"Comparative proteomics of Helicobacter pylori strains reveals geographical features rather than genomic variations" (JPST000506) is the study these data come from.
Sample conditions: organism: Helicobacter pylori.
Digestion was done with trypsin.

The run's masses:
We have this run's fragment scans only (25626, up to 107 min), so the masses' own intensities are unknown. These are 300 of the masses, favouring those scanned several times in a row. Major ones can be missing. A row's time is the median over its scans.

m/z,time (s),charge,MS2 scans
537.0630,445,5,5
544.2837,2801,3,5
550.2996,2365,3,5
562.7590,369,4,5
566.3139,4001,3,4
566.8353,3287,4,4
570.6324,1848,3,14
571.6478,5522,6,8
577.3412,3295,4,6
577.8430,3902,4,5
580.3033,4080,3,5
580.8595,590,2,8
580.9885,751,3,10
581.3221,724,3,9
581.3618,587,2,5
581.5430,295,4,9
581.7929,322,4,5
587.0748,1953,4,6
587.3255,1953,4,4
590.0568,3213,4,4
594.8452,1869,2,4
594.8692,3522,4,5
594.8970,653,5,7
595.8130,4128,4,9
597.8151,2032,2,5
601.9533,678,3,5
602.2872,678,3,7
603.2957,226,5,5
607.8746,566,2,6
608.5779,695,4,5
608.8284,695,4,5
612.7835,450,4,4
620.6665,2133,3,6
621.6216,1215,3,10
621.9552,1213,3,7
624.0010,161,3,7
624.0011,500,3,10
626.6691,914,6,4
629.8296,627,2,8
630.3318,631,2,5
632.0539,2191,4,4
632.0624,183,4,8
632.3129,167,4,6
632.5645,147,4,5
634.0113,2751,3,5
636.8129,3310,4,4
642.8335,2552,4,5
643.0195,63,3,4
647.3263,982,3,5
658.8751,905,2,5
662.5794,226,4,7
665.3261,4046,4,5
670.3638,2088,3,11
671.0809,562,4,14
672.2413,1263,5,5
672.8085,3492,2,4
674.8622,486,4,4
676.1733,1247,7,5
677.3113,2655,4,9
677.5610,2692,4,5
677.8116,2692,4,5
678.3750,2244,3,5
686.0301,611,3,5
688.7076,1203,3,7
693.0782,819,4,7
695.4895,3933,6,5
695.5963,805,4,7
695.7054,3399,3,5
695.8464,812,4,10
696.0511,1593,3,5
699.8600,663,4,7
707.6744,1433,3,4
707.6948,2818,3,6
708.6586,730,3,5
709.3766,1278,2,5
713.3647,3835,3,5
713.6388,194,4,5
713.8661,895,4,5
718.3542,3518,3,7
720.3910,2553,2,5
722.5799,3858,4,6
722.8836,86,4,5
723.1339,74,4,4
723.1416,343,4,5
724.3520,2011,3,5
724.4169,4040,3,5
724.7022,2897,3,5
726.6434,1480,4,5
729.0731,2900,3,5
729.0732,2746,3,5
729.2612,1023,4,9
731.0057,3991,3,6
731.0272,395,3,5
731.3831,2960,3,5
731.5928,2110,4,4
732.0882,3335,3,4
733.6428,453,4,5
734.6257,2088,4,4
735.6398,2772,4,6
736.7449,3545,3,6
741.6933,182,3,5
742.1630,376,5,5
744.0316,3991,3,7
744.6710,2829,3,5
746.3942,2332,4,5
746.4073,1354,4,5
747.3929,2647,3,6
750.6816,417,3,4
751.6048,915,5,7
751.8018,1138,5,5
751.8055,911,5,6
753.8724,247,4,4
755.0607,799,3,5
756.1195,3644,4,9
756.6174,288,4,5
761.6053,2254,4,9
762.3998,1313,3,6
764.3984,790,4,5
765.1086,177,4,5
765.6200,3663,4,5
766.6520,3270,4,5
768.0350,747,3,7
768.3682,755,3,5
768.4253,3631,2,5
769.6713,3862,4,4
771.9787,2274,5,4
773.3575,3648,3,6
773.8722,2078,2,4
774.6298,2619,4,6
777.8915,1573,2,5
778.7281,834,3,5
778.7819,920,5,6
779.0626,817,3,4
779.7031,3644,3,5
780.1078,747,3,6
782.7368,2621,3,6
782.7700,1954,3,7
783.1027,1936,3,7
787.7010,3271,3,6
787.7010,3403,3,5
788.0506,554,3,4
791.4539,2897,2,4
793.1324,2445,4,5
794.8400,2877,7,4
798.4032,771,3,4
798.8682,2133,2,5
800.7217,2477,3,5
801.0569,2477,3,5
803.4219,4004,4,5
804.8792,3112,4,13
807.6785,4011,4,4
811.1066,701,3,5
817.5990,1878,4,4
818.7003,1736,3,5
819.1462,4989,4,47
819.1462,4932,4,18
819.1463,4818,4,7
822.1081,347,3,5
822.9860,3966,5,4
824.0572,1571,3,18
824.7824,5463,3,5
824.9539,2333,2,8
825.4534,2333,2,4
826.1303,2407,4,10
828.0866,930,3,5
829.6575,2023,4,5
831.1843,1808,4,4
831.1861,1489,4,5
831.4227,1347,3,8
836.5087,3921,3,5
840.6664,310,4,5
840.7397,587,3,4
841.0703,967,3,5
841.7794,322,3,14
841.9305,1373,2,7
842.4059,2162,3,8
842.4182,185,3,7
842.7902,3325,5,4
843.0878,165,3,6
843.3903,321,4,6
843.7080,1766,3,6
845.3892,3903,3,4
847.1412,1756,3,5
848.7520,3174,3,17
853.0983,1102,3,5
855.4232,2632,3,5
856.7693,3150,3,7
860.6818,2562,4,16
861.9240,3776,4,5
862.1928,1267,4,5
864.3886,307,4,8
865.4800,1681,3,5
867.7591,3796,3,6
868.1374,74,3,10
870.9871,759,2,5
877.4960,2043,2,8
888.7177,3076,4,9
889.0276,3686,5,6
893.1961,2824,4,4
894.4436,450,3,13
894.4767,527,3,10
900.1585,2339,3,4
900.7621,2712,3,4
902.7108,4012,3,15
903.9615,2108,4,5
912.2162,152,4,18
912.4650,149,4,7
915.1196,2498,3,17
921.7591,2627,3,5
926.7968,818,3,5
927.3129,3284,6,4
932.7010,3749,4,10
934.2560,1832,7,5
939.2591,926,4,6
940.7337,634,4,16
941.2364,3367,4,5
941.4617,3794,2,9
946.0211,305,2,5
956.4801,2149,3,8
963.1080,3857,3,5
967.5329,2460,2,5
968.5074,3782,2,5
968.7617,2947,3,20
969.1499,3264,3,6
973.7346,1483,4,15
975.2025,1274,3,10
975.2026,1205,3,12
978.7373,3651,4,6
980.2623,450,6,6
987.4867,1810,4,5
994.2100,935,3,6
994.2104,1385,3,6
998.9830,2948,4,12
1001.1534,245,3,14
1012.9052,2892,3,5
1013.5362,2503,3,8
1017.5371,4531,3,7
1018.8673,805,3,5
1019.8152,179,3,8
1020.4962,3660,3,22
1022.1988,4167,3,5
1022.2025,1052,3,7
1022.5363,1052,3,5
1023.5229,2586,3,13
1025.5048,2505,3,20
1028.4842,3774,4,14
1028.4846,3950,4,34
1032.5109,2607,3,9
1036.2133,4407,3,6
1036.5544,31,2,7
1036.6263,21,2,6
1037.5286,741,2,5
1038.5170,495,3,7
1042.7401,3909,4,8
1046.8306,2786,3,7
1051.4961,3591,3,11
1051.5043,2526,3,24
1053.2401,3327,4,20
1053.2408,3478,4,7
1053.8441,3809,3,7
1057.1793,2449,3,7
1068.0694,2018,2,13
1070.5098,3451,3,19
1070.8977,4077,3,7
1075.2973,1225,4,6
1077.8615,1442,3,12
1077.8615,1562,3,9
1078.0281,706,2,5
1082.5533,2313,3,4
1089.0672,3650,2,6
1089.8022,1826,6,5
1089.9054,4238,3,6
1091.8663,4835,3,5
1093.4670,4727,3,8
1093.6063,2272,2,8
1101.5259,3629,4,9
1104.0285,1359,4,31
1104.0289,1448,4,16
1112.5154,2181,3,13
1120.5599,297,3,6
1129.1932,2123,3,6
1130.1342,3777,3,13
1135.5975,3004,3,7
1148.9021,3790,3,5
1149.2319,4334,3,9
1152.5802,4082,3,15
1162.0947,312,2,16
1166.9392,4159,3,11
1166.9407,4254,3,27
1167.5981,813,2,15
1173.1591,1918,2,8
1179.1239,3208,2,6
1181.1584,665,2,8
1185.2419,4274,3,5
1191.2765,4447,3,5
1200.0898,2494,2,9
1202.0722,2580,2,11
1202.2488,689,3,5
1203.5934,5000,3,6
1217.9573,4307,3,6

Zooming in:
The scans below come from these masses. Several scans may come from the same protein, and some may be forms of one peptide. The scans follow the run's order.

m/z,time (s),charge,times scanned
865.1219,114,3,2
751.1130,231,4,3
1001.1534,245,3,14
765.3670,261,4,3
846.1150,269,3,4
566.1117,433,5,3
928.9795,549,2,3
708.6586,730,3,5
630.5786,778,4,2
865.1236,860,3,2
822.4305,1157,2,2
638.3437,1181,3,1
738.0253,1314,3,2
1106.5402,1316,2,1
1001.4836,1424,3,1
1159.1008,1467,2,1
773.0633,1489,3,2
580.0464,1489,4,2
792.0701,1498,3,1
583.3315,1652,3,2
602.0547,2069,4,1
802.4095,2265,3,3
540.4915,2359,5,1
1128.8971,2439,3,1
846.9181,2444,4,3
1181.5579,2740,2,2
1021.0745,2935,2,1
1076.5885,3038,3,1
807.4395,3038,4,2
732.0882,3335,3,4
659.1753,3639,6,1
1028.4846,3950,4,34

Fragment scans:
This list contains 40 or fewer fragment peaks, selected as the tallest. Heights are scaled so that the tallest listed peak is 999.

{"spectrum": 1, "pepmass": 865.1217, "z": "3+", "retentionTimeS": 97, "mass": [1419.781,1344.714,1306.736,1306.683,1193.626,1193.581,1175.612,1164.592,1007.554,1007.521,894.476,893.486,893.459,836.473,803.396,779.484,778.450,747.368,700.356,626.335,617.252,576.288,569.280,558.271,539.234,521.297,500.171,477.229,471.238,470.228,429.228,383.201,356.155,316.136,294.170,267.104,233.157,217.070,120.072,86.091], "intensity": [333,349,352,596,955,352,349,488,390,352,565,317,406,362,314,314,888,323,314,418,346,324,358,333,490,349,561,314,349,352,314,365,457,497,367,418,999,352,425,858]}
Marked peaks: y_3 +H[Carbamidomethyl]EK = 470.228, y_5 +GV = 626.335, y_7 +PL = 836.473, y_8 +G = 893.486, y_9 +N = 1007.521, y_10 +W = 1193.626, y_11 +L = 1306.683, y_12 +I = 1419.781, b_4 = 477.229, y_10-H2O = 1175.612, int(LWNG) = 471.238
Sequence: LFSEVIESAPTILWNGPLGVH[Carbamidomethyl]EK
Est. probability: 15%
Competing matches: LFSEVIESAPTIIWNGPLGVH[Carbamidomethyl]EK (confidence 15%)
The sequence fits with Ile and with Leu.

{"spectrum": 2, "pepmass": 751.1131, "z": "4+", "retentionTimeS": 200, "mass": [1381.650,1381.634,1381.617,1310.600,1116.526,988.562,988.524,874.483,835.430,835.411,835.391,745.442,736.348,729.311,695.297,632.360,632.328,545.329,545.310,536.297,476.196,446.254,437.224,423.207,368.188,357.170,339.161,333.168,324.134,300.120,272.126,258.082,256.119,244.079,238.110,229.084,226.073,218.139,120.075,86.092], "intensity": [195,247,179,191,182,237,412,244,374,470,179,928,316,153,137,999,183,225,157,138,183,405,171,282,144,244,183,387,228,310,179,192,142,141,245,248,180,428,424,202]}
Marked peaks: y_3 +DAK = 333.168, y_4 +L = 446.254, y_5 +V = 545.329, y_6 +S = 632.360, y_7 +L = 745.442, y_8 +E = 874.483, y_9 +N = 988.524, b_7 = 736.348, b_8 +V = 835.430, b_12 = 1310.600, b_13 +A = 1381.650, int(PC[Carbamidomethyl]FA) = 476.196, int(IWHV) = 536.297
Sequence: GGNAIWHVPC[Carbamidomethyl]FAAFPSATENELSVLDAK
Est. probability: 90%

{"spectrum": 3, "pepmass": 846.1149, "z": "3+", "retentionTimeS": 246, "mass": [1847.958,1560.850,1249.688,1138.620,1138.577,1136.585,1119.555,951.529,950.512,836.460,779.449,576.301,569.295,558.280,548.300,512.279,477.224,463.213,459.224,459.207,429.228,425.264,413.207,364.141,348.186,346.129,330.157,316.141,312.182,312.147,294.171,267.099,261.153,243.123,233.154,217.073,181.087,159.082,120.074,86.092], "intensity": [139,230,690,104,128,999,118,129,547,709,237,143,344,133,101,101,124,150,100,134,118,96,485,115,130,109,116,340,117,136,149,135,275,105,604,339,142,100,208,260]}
Marked peaks: y_3 +HEK = 413.207, y_4 +V = 512.279, y_5 +G = 569.295, y_7 +PL = 779.449, y_8 +G = 836.460, y_9 +N = 950.512, y_10 +W = 1136.585, y_11 +L = 1249.688, y_14 +PTI = 1560.850, y_17 +ESA = 1847.958, y_21^2 = 1138.620, b_3 +LFS = 348.186, b_5 +EV = 576.301, y_10-NH3 = 1119.555, b_4-H2O = 459.224
Sequence: LFSEVIESAPTILWNGPLGVHEK
Est. probability: 50%
Competing matches: LFSEVIESAPTIIWNGPLGVHEK (confidence 50%)
The sequence fits with Ile and with Leu.

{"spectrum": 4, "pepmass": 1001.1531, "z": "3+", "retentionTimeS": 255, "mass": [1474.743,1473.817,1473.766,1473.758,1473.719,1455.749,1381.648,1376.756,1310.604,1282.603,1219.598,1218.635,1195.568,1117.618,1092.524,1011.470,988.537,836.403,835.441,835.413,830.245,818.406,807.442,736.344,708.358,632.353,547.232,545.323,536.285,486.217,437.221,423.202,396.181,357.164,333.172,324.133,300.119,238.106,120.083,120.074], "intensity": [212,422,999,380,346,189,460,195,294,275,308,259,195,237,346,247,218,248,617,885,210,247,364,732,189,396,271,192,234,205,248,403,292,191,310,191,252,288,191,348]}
The same neutral mass as scan 2, at another charge. The peaks in common include scan 2's b_7, b_8, b_12, b_13, y_3, y_5, y_6 and y_9.
Marked peaks: y_3 +DAK = 333.172, y_5 +VL = 545.323, y_6 +S = 632.353, y_9 +NEL = 988.537, y_11 +TE = 1218.635, y_14 +PSA = 1473.758, b_7 = 736.344, b_8 +V = 835.413, b_10 +PC[Carbamidomethyl] = 1092.524, b_12 +FA = 1310.604, b_13 +A = 1381.648, y_14-H2O = 1455.749, b_5-NH3 = 396.181, b_8-NH3 = 818.406, a_7 = 708.358, a_12 = 1282.603, int(ENEL) = 486.217, int(PC[Carbamidomethyl]FAA) = 547.232, imm. F = 120.083
Sequence: GGNAIWHVPC[Carbamidomethyl]FAAFPSATENELSVLDAK
Est. probability: 90%

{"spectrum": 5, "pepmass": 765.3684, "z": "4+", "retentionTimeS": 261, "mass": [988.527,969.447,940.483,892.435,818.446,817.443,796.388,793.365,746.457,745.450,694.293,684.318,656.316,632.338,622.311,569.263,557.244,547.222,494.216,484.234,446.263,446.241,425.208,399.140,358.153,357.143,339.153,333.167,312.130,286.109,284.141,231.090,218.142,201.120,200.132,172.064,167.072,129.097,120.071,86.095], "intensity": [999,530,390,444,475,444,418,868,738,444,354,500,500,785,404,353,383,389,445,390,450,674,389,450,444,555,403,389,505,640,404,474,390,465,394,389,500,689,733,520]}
Marked peaks: y_4 = 446.263, y_7 +LSV = 745.450, y_9 +NE = 988.527, b_3 +[Carbamidomethyl]-GGN = 286.109, b_6 +AIW = 656.316, b_7 +H = 793.365, b_8 +V = 892.435, b_12^2 = 684.318, y_2-NH3 = 201.120, int(HVPC[Carbamidomethyl]) = 494.216, imm. L/I = 86.095
Sequence: [Carbamidomethyl]-GGNAIWHVPC[Carbamidomethyl]FAAFPSATENELSVLDAK
Est. probability: 35%

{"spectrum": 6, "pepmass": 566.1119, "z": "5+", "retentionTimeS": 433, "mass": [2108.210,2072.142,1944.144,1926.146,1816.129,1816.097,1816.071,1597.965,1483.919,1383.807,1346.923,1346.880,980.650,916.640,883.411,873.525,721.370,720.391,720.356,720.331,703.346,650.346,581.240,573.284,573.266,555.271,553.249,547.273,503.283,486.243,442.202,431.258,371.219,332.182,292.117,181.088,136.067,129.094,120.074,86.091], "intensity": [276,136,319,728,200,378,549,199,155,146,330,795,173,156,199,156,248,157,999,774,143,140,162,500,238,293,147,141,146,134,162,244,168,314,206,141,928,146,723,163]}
Marked peaks: y_5 = 431.258, y_10 = 980.650, y_13 +PLR = 1346.880, y_14 +H = 1483.919, y_15 +N = 1597.965, y_17 +AF = 1816.097, y_18 +Q = 1944.144, b_4 = 486.243, b_5 +S = 573.284, b_6 +F = 720.356, b_7 +Y = 883.411, b_5-H2O = 555.271
Sequence: KEIDSFYQAFNHPLRPLLLIVGGAK
Est. probability: 90%

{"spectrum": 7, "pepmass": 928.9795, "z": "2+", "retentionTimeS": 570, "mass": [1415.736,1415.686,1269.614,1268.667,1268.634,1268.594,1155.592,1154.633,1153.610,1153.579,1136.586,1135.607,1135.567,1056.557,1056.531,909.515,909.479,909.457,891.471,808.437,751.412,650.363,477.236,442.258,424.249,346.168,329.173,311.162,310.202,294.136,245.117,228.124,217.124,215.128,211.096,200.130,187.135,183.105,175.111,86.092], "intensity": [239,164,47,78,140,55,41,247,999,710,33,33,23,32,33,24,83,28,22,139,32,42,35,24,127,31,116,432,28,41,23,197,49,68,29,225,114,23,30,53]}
Marked peaks: y_6 = 650.363, y_7 +T = 751.412, y_8 +G = 808.437, y_9 +T = 909.479, y_10 +F = 1056.557, y_11 +P = 1153.610, y_12 +D = 1268.634, y_13 +F = 1415.686, b_4 = 442.258, y_9-H2O = 891.471, y_11-H2O = 1135.607, y_11-NH3 = 1136.586, b_4-H2O = 424.249, int(TIFD) = 477.236
Sequence: NITIFDPFTGTGSFIAR
Est. probability: 99%

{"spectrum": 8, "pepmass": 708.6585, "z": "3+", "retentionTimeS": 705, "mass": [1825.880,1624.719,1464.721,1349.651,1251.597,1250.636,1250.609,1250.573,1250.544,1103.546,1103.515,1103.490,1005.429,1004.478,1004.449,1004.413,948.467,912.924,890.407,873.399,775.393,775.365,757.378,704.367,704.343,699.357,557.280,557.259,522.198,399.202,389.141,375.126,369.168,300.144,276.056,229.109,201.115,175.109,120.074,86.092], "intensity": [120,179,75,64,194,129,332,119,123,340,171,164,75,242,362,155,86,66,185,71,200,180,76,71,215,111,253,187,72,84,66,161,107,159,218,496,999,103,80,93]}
Marked peaks: y_3 +SHR = 399.202, y_5 +GT = 557.280, y_6 +F = 704.343, y_8 +DA = 890.407, y_9 +N = 1004.449, y_10 +V = 1103.515, y_11 +F = 1250.573, y_12 +V = 1349.651, y_16^2 = 912.924, b_15 = 1624.719, y_7-H2O = 757.378, int(C[Carbamidomethyl]DVF) = 522.198
Sequence: DLASLC[Carbamidomethyl]DVFVNDAFGTSHR
Est. probability: 99%

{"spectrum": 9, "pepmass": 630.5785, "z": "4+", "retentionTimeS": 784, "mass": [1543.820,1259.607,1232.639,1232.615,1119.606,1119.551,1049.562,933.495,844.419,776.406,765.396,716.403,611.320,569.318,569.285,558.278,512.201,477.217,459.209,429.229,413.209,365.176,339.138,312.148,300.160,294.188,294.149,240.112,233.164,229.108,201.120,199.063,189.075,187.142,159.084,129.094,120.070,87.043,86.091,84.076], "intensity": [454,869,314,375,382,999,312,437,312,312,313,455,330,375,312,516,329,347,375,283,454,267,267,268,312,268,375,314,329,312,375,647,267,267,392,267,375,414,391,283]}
Marked peaks: y_3 +HEK = 413.209, y_10 = 1119.551, y_11 +L = 1232.639, y_14 +PTI = 1543.820, a_2 = 233.164
Sequence: LFSEVIESAPTILWN[Ammonia-loss]GPLGVHEK
Est. probability: 20%
Competing matches: LFSEVIESAPTIIWN[Ammonia-loss]GPLGVHEK (confidence 20%)
The sequence fits with Ile and with Leu.

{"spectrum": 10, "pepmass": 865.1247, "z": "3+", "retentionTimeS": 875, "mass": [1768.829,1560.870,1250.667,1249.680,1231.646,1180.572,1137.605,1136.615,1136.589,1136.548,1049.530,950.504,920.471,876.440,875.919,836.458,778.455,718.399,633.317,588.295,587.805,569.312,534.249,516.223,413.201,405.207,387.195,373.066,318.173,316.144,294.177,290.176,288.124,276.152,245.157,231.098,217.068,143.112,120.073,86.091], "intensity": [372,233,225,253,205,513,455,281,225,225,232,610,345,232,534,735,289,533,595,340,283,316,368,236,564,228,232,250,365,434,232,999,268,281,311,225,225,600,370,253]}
Marked peaks: y_2 +EK = 276.152, y_5 +GVH = 569.312, y_8 +GPL = 836.458, y_9 +N = 950.504, y_10 +W = 1136.589, y_11 +L = 1249.680, y_14 +PTI = 1560.870, b_3 +[Carbamidomethyl]-LFS = 405.207, b_4 +E = 534.249, b_5 +V = 633.317, y_11-H2O = 1231.646, b_3-H2O = 387.195
Sequence: [Carbamidomethyl]-LFSEVIESAPTILWNGPLGVHEK
Est. probability: 20%
Competing matches: [Carbamidomethyl]-LFSEVIESAPTIIWNGPLGVHEK (confidence 20%)
The sequence fits with Ile and with Leu.

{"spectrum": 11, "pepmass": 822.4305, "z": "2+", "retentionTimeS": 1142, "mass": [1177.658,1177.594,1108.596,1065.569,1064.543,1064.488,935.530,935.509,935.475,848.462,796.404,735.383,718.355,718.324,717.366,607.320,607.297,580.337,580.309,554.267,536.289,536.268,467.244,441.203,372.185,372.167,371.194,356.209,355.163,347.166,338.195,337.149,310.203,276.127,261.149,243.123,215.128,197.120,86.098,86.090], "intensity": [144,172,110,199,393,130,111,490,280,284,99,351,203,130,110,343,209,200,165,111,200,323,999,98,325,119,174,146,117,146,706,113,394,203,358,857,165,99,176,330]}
Marked peaks: y_4 = 536.289, y_5 +A = 607.320, y_6 +Q = 735.383, y_7 +L = 848.462, y_8 +S = 935.509, y_9 +E = 1064.543, b_4 = 467.244, b_5 +L = 580.337, b_7 +ES = 796.404, b_10 +LQA = 1108.596, y_3-NH3 = 372.185, y_6-NH3 = 718.355, y_10-H2O^2 = 580.309, imm. L/I = 86.098
Sequence: [Gln->pyro-Glu]-QLIELESLQAFQNK
Est. probability: 99%

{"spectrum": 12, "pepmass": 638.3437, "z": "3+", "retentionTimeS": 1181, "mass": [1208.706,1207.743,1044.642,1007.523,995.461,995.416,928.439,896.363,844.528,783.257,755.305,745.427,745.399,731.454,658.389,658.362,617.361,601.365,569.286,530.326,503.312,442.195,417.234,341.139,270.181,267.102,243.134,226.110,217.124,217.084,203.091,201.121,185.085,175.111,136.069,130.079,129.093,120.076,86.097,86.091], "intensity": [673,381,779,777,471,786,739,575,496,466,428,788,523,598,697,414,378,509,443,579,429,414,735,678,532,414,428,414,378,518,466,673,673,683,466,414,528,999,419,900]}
Marked peaks: no assignments
Sequence: none found

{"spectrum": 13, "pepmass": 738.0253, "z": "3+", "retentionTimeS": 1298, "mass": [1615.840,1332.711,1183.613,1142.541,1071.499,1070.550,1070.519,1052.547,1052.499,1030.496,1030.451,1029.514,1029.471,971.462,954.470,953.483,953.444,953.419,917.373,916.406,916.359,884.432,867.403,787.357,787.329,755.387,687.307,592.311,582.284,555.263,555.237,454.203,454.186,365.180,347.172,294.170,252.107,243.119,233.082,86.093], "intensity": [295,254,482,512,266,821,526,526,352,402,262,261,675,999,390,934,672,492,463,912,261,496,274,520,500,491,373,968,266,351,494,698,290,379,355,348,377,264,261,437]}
Marked peaks: y_3 +C[Carbamidomethyl]FK = 454.203, y_4 +T = 555.263, y_6 +TM = 787.357, y_7 +E = 916.406, y_8 +L = 1029.471, y_9 +L = 1142.541, b_2 +HN = 252.107, b_5 +LIN = 592.311, b_6 +Y = 755.387, b_7 +E = 884.432, b_8 +S = 971.462, b_9 +V = 1070.519, b_10 +L = 1183.613, y_17-NH3^2 = 1029.514, b_7-NH3 = 867.403, b_8-H2O = 953.444, b_9-H2O = 1052.499
Sequence: HNLINYESVLLETMTC[Carbamidomethyl]FK
Est. probability: 99%

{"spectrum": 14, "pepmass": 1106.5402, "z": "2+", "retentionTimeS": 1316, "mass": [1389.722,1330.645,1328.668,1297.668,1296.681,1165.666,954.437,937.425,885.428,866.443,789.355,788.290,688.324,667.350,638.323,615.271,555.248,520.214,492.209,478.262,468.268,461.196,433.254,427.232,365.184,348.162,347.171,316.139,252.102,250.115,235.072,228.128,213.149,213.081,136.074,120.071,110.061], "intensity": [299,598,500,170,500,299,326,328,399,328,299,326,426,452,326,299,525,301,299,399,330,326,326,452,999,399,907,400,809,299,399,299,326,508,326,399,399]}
Marked peaks: y_11 = 1328.668, b_11 = 1296.681, b_3-NH3 = 348.162, b_8-NH3 = 954.437, imm. Y = 136.074
Sequence: HNLINYESVLLETMTC[Carbamidomethyl]FK
Est. probability: 60%

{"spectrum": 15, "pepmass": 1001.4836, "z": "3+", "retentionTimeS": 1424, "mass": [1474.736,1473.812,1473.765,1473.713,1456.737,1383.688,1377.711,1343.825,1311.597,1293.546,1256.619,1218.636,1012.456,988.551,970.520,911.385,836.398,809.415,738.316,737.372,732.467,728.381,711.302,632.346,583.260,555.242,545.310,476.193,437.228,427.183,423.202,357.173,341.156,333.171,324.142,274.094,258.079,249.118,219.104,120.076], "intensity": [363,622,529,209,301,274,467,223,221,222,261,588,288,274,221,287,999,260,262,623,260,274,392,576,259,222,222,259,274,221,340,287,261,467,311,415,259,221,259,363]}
Marked peaks: y_3 +DAK = 333.171, y_11 = 1218.636, y_14 +PSA = 1473.765, y_14^2 = 737.372, b_8 = 836.398, b_12 = 1311.597, y_9-H2O = 970.520, y_14-NH3 = 1456.737, y_14-H2O^2 = 728.381, b_6-NH3 = 583.260, int(IWH) = 437.228, int(PC[Carbamidomethyl]FA) = 476.193
Sequence: GGN[Deamidated]AIWHVPC[Carbamidomethyl]FAAFPSATENELSVLDAK
Est. probability: 25%

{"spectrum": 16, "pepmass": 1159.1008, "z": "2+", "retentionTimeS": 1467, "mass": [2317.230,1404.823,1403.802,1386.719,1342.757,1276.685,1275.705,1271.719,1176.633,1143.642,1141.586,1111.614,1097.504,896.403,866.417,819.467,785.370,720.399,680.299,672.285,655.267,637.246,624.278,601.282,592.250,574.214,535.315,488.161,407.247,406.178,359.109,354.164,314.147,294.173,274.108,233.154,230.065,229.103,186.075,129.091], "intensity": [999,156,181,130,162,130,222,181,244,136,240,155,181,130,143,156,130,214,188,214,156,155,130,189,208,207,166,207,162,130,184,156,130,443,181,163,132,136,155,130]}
Marked peaks: y_4 = 535.315, y_6 +NA = 720.399, y_7 +V = 819.467, y_10 +EDL = 1176.633, y_11 +V = 1275.705, y_12 +K = 1403.802, b_6 = 672.285, b_7 +L = 785.370, b_10 +EKV = 1141.586, b_6-NH3 = 655.267, b_8-H2O = 896.403, int(NAQ) = 314.147, int(NDEE) = 488.161
Sequence: ALNDEELEKVEDLVNAQIFK
Est. probability: 90%

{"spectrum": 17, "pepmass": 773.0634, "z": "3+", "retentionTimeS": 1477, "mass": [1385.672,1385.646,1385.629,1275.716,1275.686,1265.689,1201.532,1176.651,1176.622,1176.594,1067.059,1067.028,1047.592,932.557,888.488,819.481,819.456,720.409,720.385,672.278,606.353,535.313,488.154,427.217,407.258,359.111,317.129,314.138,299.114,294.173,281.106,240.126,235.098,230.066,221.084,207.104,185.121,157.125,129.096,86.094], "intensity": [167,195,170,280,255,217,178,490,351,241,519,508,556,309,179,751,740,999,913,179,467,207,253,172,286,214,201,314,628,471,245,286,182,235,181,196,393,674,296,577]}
The same neutral mass as scan 16, in a different charge state and at about the same time. The peaks in common include that scan's b_6, y_6, y_7, y_10 and y_11.
Marked peaks: y_3 +IFK = 407.258, y_5 +AQ = 606.353, y_6 +N = 720.409, y_7 +V = 819.481, y_8 +L = 932.557, y_9 +D = 1047.592, y_10 +E = 1176.622, y_11 +V = 1275.686, y_18^2 = 1067.028, b_6 = 672.278, b_12 = 1385.646, imm. L/I = 86.094
Sequence: ALNDEELEKVEDLVNAQIFK
Est. probability: 99%

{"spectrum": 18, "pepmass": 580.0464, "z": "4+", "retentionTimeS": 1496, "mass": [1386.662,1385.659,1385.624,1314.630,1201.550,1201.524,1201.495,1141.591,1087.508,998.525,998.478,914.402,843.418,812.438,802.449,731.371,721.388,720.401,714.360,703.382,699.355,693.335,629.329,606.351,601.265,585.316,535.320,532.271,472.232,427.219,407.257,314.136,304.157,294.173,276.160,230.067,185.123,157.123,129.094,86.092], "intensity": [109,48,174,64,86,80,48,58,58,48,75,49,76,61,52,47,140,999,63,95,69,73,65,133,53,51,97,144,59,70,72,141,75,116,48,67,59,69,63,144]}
Same neutral mass as scan 17, in a different charge state and at about the same time. The peaks in common include scan 17's b_12, y_5 and y_6.
Marked peaks: y_4 = 535.320, y_5 +A = 606.351, y_6 +N = 720.401, b_8 = 914.402, b_10 +KV = 1141.591, b_12 +ED = 1385.659, b_12^2 = 693.335, y_6-NH3 = 703.382, y_7-NH3 = 802.449
Sequence: ALNDEELEKVEDLVNAQIFK
Est. probability: 90%

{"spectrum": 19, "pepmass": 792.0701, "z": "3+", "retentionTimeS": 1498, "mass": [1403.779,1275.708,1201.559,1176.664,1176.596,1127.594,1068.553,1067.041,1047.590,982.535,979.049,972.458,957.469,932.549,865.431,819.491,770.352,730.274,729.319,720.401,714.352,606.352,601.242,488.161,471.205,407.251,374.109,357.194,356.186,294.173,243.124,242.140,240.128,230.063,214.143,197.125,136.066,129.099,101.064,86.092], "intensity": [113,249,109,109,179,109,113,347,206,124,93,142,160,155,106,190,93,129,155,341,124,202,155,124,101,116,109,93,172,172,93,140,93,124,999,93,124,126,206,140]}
Marked peaks: y_5 = 606.352, y_6 +N = 720.401, y_8 +LV = 932.549, y_9 +D = 1047.590, y_11 +VE = 1275.708, y_12 +K = 1403.779, y_18^2 = 1067.041, b_3 +[Carbamidomethyl]-ALN = 356.186, b_6 +DEE = 729.319, int(NDEE) = 488.161
Sequence: [Carbamidomethyl]-ALNDEELEKVEDLVNAQIFK
Est. probability: 35%

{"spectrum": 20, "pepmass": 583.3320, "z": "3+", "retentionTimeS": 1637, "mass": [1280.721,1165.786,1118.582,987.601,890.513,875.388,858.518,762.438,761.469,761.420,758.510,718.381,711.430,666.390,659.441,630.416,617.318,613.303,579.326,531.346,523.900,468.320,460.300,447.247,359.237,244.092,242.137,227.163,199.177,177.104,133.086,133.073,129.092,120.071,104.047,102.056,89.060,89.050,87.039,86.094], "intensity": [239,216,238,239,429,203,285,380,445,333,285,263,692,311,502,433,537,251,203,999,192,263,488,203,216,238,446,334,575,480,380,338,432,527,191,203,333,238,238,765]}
Marked peaks: y_5 = 531.346, y_6 +V = 630.416, y_7 +M = 761.469, y_8 +E = 890.513, b_6 = 711.430, b_7 +F = 858.518, b_9 +EM = 1118.582, int(LLLQ) = 468.320, imm. L/I = 86.094, imm. E = 102.056
Sequence: KLLLQDFEMVALSLK
Est. probability: 90%

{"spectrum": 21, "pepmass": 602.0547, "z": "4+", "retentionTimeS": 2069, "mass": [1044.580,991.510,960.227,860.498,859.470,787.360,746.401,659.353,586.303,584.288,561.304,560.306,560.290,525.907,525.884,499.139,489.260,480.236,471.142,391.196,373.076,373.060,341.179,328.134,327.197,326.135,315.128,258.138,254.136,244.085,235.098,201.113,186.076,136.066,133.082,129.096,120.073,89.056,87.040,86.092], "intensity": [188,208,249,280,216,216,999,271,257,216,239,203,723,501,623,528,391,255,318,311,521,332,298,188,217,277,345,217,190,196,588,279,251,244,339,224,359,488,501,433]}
Marked peaks: y_4 = 489.260, y_5 +A = 560.306, y_7 +SV = 746.401, y_10 +NAL = 1044.580, b_9 = 787.360
Sequence: NAASLSADGALNLYNALSVAVNEK
Est. probability: 60%

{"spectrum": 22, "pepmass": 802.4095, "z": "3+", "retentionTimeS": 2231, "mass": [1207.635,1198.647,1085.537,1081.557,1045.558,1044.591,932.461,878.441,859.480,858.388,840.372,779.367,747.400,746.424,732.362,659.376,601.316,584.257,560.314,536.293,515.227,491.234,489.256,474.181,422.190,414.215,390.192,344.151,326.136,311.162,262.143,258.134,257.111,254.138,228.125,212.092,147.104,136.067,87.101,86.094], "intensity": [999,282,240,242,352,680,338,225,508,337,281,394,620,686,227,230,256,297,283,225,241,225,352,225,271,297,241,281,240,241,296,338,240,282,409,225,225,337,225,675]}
Marked peaks: y_3 +NEK = 390.192, y_5 +AV = 560.314, y_6 +V = 659.376, y_8 +LS = 859.480, y_11 +YNA = 1207.635, b_4 = 344.151, b_10 = 858.388, b_12 +LN = 1085.537, b_10-H2O = 840.372, imm. L/I = 86.094
Sequence: NAASLSADGALNLYNALSVAVNEK
Est. probability: 90%

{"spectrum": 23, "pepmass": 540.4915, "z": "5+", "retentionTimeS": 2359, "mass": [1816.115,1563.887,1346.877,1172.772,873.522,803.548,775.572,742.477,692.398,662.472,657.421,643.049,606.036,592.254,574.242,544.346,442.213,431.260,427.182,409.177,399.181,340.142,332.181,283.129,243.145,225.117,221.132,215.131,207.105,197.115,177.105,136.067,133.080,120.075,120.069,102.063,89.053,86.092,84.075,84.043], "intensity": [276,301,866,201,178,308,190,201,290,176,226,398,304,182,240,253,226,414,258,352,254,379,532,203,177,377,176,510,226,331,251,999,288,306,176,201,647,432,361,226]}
Relative to scan 6, this peptide measures about 128.10 Da lighter. The peaks in common include that scan's y_5, y_13 and y_17. Moved by the same mass: that scan's b_6 to 592.254 (b_5 here).
Marked peaks: y_5 = 431.260, y_6 +I = 544.346, y_7 +L = 657.421, y_13 = 1346.877, y_14^2 +H = 742.477, y_17 +AFN = 1816.115, y_17^3 = 606.036, b_5 = 592.254, b_4-H2O = 427.182, b_5-H2O = 574.242
Sequence: EIDSFYQAFNHPLRPLLLIVGGAK
Est. probability: 90%

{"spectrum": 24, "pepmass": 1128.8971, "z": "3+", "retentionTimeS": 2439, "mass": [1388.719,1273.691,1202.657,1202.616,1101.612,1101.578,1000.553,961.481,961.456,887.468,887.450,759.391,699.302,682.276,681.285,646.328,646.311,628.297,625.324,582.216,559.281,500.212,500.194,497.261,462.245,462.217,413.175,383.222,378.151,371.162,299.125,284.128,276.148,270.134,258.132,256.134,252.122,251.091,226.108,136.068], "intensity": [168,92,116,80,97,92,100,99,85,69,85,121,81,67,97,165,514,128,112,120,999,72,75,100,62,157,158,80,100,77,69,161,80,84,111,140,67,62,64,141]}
Marked peaks: y_3 +WEK = 462.245, y_4 +P = 559.281, y_5 +S = 646.311, y_6 +I = 759.391, y_7 +Q = 887.468, y_8 +L = 1000.553, y_9 +T = 1101.578, y_10 +T = 1202.657, y_11 +A = 1273.691, y_12 +D = 1388.719, b_6 = 699.302, y_5-H2O = 628.297, b_6-H2O = 681.285
Sequence: VDYYGTPTALNQVGSVMSLDATTLQISPWEK
Est. probability: 45%
Competing matches: VDYYGTPTALNQVGSVMSLDATTIQISPWEK (confidence 45%)
The sequence fits with Ile and with Leu.

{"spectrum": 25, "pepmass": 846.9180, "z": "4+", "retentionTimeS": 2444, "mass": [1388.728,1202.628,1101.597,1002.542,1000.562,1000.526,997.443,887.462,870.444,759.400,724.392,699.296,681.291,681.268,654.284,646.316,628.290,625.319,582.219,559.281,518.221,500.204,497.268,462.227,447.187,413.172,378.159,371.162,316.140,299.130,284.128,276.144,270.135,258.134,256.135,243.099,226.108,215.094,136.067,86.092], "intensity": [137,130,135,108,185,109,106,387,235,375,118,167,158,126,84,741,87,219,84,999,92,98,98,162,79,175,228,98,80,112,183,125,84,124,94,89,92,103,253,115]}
Marked peaks: y_3 +WEK = 462.227, y_4 +P = 559.281, y_5 +S = 646.316, y_6 +I = 759.400, y_7 +Q = 887.462, y_8 +L = 1000.562, y_9 +T = 1101.597, y_10 +T = 1202.628, y_12 +DA = 1388.728, b_3 +VDY = 378.159, b_6 +YGT = 699.296, y_7-NH3 = 870.444, b_6-H2O = 681.291, int(MSLD) = 447.187, int(PTALN) = 497.268
Sequence: VDYYGTPTALNQVGSVMSLDATTLQISPWEK
Est. probability: 45%
Competing matches: VDYYGTPTALNQVGSVMSLDATTIQISPWEK (confidence 45%)
The sequence fits with Ile and with Leu.

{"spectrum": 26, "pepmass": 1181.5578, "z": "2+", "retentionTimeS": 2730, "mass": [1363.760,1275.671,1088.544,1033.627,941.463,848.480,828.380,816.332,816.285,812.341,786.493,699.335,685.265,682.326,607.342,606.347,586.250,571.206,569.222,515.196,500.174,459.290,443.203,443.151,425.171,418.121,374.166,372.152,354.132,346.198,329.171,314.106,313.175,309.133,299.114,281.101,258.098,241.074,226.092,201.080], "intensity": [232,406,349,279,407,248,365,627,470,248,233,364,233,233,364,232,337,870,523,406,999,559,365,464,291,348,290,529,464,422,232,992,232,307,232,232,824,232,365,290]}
Marked peaks: y_3 +QAK = 346.198, y_4 +L = 459.290, y_5 +F = 606.347, y_7 +EL = 848.480, y_11 = 1275.671, b_4 = 443.151, b_5 +G = 500.174, b_6 +A = 571.206, b_7 +N = 685.265, b_8 +M = 816.285
Sequence: C[Pyro-carbamidomethyl]VAEGANMPSSNEAIELFLQAK
Est. probability: 40%

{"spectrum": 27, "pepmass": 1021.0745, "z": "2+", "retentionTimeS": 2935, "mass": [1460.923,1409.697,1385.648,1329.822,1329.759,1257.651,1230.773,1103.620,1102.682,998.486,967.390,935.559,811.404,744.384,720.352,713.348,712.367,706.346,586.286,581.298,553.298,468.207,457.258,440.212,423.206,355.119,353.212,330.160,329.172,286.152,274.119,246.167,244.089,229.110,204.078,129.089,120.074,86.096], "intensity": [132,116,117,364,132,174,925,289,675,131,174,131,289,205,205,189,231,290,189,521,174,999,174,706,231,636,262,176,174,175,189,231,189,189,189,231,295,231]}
Marked peaks: y_12 = 1329.822, b_4 = 355.119, b_5 +I = 468.207, b_6 +L = 581.298, b_8 +MV = 811.404, y_4-NH3 = 457.258, a_5 = 440.212, a_6 = 553.298, imm. L/I = 86.096
Sequence: [Gln->pyro-Glu]-QGADILMVKPALAYLDIVK
Est. probability: 90%

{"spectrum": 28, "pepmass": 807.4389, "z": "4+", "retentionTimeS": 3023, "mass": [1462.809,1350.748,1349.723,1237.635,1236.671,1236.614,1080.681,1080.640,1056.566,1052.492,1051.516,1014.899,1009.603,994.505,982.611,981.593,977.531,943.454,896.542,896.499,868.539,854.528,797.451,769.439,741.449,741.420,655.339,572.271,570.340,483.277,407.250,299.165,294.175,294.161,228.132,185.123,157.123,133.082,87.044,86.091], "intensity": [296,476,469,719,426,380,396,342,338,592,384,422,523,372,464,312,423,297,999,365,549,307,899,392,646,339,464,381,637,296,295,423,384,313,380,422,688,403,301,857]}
Marked peaks: y_8 = 994.505, y_9 +G = 1051.516, y_11 +GK = 1236.614, y_12 +L = 1349.723, y_13 +I = 1462.809, y_27^3 = 1014.899, b_10 = 1080.640
Sequence: AILNALENLKDDEVLLILGKGDENTQIFK
Est. probability: 60%

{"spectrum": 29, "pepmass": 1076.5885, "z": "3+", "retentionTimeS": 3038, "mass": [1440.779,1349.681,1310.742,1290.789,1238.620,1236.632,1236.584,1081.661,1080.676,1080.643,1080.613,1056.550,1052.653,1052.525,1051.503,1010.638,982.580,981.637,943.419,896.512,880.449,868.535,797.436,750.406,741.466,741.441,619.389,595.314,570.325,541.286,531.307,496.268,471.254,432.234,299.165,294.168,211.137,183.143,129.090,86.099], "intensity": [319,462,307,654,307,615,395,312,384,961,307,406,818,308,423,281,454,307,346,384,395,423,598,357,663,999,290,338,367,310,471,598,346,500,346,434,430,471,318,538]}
Marked peaks: y_6 = 750.406, y_9 +GDE = 1051.503, y_11 +GK = 1236.632, y_12 +L = 1349.681, b_10 = 1080.643, imm. L/I = 86.099
Sequence: AILNALENLKDDEVLLILGKGDENTQIFK as its M+1 isotope
Est. probability: 50%

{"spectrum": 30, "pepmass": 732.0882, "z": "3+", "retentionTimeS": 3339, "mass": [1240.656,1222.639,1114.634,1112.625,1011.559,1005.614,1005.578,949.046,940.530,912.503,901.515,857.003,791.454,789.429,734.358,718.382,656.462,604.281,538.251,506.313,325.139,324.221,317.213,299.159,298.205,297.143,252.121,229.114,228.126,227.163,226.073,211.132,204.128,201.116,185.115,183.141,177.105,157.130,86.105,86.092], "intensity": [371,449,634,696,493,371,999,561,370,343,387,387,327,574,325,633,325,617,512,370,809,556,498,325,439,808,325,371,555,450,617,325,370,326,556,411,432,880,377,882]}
Marked peaks: y_3 +LGK = 317.213, y_6 +LLI = 656.462, y_10 = 1114.634, y_17^2 = 949.046, y_18^2 +L = 1005.578, y_14-NH3^2 = 791.454, y_17-NH3^2 = 940.530
Sequence: AILNALENLKDDEVLLILGK
Est. probability: 90%

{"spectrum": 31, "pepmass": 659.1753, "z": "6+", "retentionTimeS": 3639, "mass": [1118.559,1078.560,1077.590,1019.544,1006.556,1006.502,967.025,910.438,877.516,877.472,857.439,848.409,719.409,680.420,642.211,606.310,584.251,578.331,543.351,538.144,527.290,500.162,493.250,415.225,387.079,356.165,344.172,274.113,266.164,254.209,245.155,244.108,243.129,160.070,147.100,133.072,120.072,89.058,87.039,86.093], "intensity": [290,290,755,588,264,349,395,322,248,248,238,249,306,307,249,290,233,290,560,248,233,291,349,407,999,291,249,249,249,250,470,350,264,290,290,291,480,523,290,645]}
Marked peaks: no assignments
Sequence: no reliable match

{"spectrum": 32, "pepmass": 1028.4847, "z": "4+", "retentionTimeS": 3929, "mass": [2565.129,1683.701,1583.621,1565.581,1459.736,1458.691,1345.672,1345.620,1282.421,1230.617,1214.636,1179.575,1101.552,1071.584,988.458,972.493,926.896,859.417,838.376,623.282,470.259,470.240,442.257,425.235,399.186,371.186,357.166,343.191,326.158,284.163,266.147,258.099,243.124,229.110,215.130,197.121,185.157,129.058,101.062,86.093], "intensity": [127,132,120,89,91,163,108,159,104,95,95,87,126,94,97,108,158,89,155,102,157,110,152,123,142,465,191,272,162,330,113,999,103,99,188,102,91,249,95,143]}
Marked peaks: no assignments
Sequence: no peptide assigned

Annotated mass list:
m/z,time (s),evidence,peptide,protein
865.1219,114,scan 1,LFSEVIESAPTILWNGPLGVH[Carbamidomethyl]EK (only a guess),"pgk, if the peptide is right"
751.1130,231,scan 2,GGNAIWHVPC[Carbamidomethyl]FAAFPSATENELSVLDAK,gdhA
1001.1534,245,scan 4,GGNAIWHVPC[Carbamidomethyl]FAAFPSATENELSVLDAK,gdhA
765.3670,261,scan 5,[Carbamidomethyl]-GGNAIWHVPC[Carbamidomethyl]FAAFPSATENELSVLDAK (only a guess),"gdhA, if the peptide is right"
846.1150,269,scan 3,LFSEVIESAPTILWNGPLGVHEK (I or L uncertain),pgk
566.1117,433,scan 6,KEIDSFYQAFNHPLRPLLLIVGGAK,pgk
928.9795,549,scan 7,NITIFDPFTGTGSFIAR,Restriction endonuclease (A0AB36S0W3)
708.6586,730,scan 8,DLASLC[Carbamidomethyl]DVFVNDAFGTSHR,pgk
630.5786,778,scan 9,LFSEVIESAPTILWN[Ammonia-loss]GPLGVHEK (only a guess),"pgk, if the peptide is right"
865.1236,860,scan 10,[Carbamidomethyl]-LFSEVIESAPTILWNGPLGVHEK (only a guess),"pgk, if the peptide is right"
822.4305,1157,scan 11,[Gln->pyro-Glu]-QLIELESLQAFQNK,a variant or close relative of serS
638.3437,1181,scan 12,no label,-
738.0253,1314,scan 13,HNLINYESVLLETMTC[Carbamidomethyl]FK,hemB
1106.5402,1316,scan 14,HNLINYESVLLETMTC[Carbamidomethyl]FK (uncertain),"hemB, if the peptide is right"
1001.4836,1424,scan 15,GGN[Deamidated]AIWHVPC[Carbamidomethyl]FAAFPSATENELSVLDAK (only a guess),"gdhA, if the peptide is right"
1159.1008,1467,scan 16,ALNDEELEKVEDLVNAQIFK,alaS
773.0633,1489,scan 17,ALNDEELEKVEDLVNAQIFK,alaS
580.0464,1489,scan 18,ALNDEELEKVEDLVNAQIFK,alaS
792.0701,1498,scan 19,[Carbamidomethyl]-ALNDEELEKVEDLVNAQIFK (only a guess),"alaS, if the peptide is right"
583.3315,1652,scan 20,KLLLQDFEMVALSLK,serS
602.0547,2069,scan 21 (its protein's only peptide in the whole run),NAASLSADGALNLYNALSVAVNEK (uncertain),"Probable L-asparaginase (A0A438PV41), if the peptide is right (rests on one peptide)"
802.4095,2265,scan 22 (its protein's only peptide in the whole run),NAASLSADGALNLYNALSVAVNEK,Probable L-asparaginase (A0A438PV41) (rests on one peptide)
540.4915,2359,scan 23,EIDSFYQAFNHPLRPLLLIVGGAK,pgk
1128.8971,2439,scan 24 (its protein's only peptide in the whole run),VDYYGTPTALNQVGSVMSLDATTLQISPWEK (I or L uncertain),frr (rests on one peptide)
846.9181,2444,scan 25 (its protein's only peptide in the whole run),VDYYGTPTALNQVGSVMSLDATTLQISPWEK (I or L uncertain),frr (rests on one peptide)
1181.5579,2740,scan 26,C[Pyro-carbamidomethyl]VAEGANMPSSNEAIELFLQAK (only a guess),"gdhA, if the peptide is right"
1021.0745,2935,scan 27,[Gln->pyro-Glu]-QGADILMVKPALAYLDIVK,hemB
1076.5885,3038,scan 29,AILNALENLKDDEVLLILGKGDENTQIFK as its M+1 isotope (uncertain),"murE, if the peptide is right"
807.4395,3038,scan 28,AILNALENLKDDEVLLILGKGDENTQIFK (uncertain),"murE, if the peptide is right"
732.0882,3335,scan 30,AILNALENLKDDEVLLILGK,murE
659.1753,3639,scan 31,no label,-
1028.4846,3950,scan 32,no label,-

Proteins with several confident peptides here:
- Scans 3, 6, 8 and 23: 4 peptides of Phosphoglycerate kinase (pgk, P56154). These scans cover residues 140-158, 181-205 and 310-332 of its 402 residues. Scans 1, 9 and 10 may belong here too.
- Scans 11 and 20: 2 peptides of Serine--tRNA ligase (serS, A0ABD7CET9) or of its close relatives.
- Scans 13 and 27: 2 peptides of Delta-aminolevulinic acid dehydratase (hemB, P56074). These scans cover residues 238-256 and 284-301 of its 323 residues. Scan 14 may belong here too.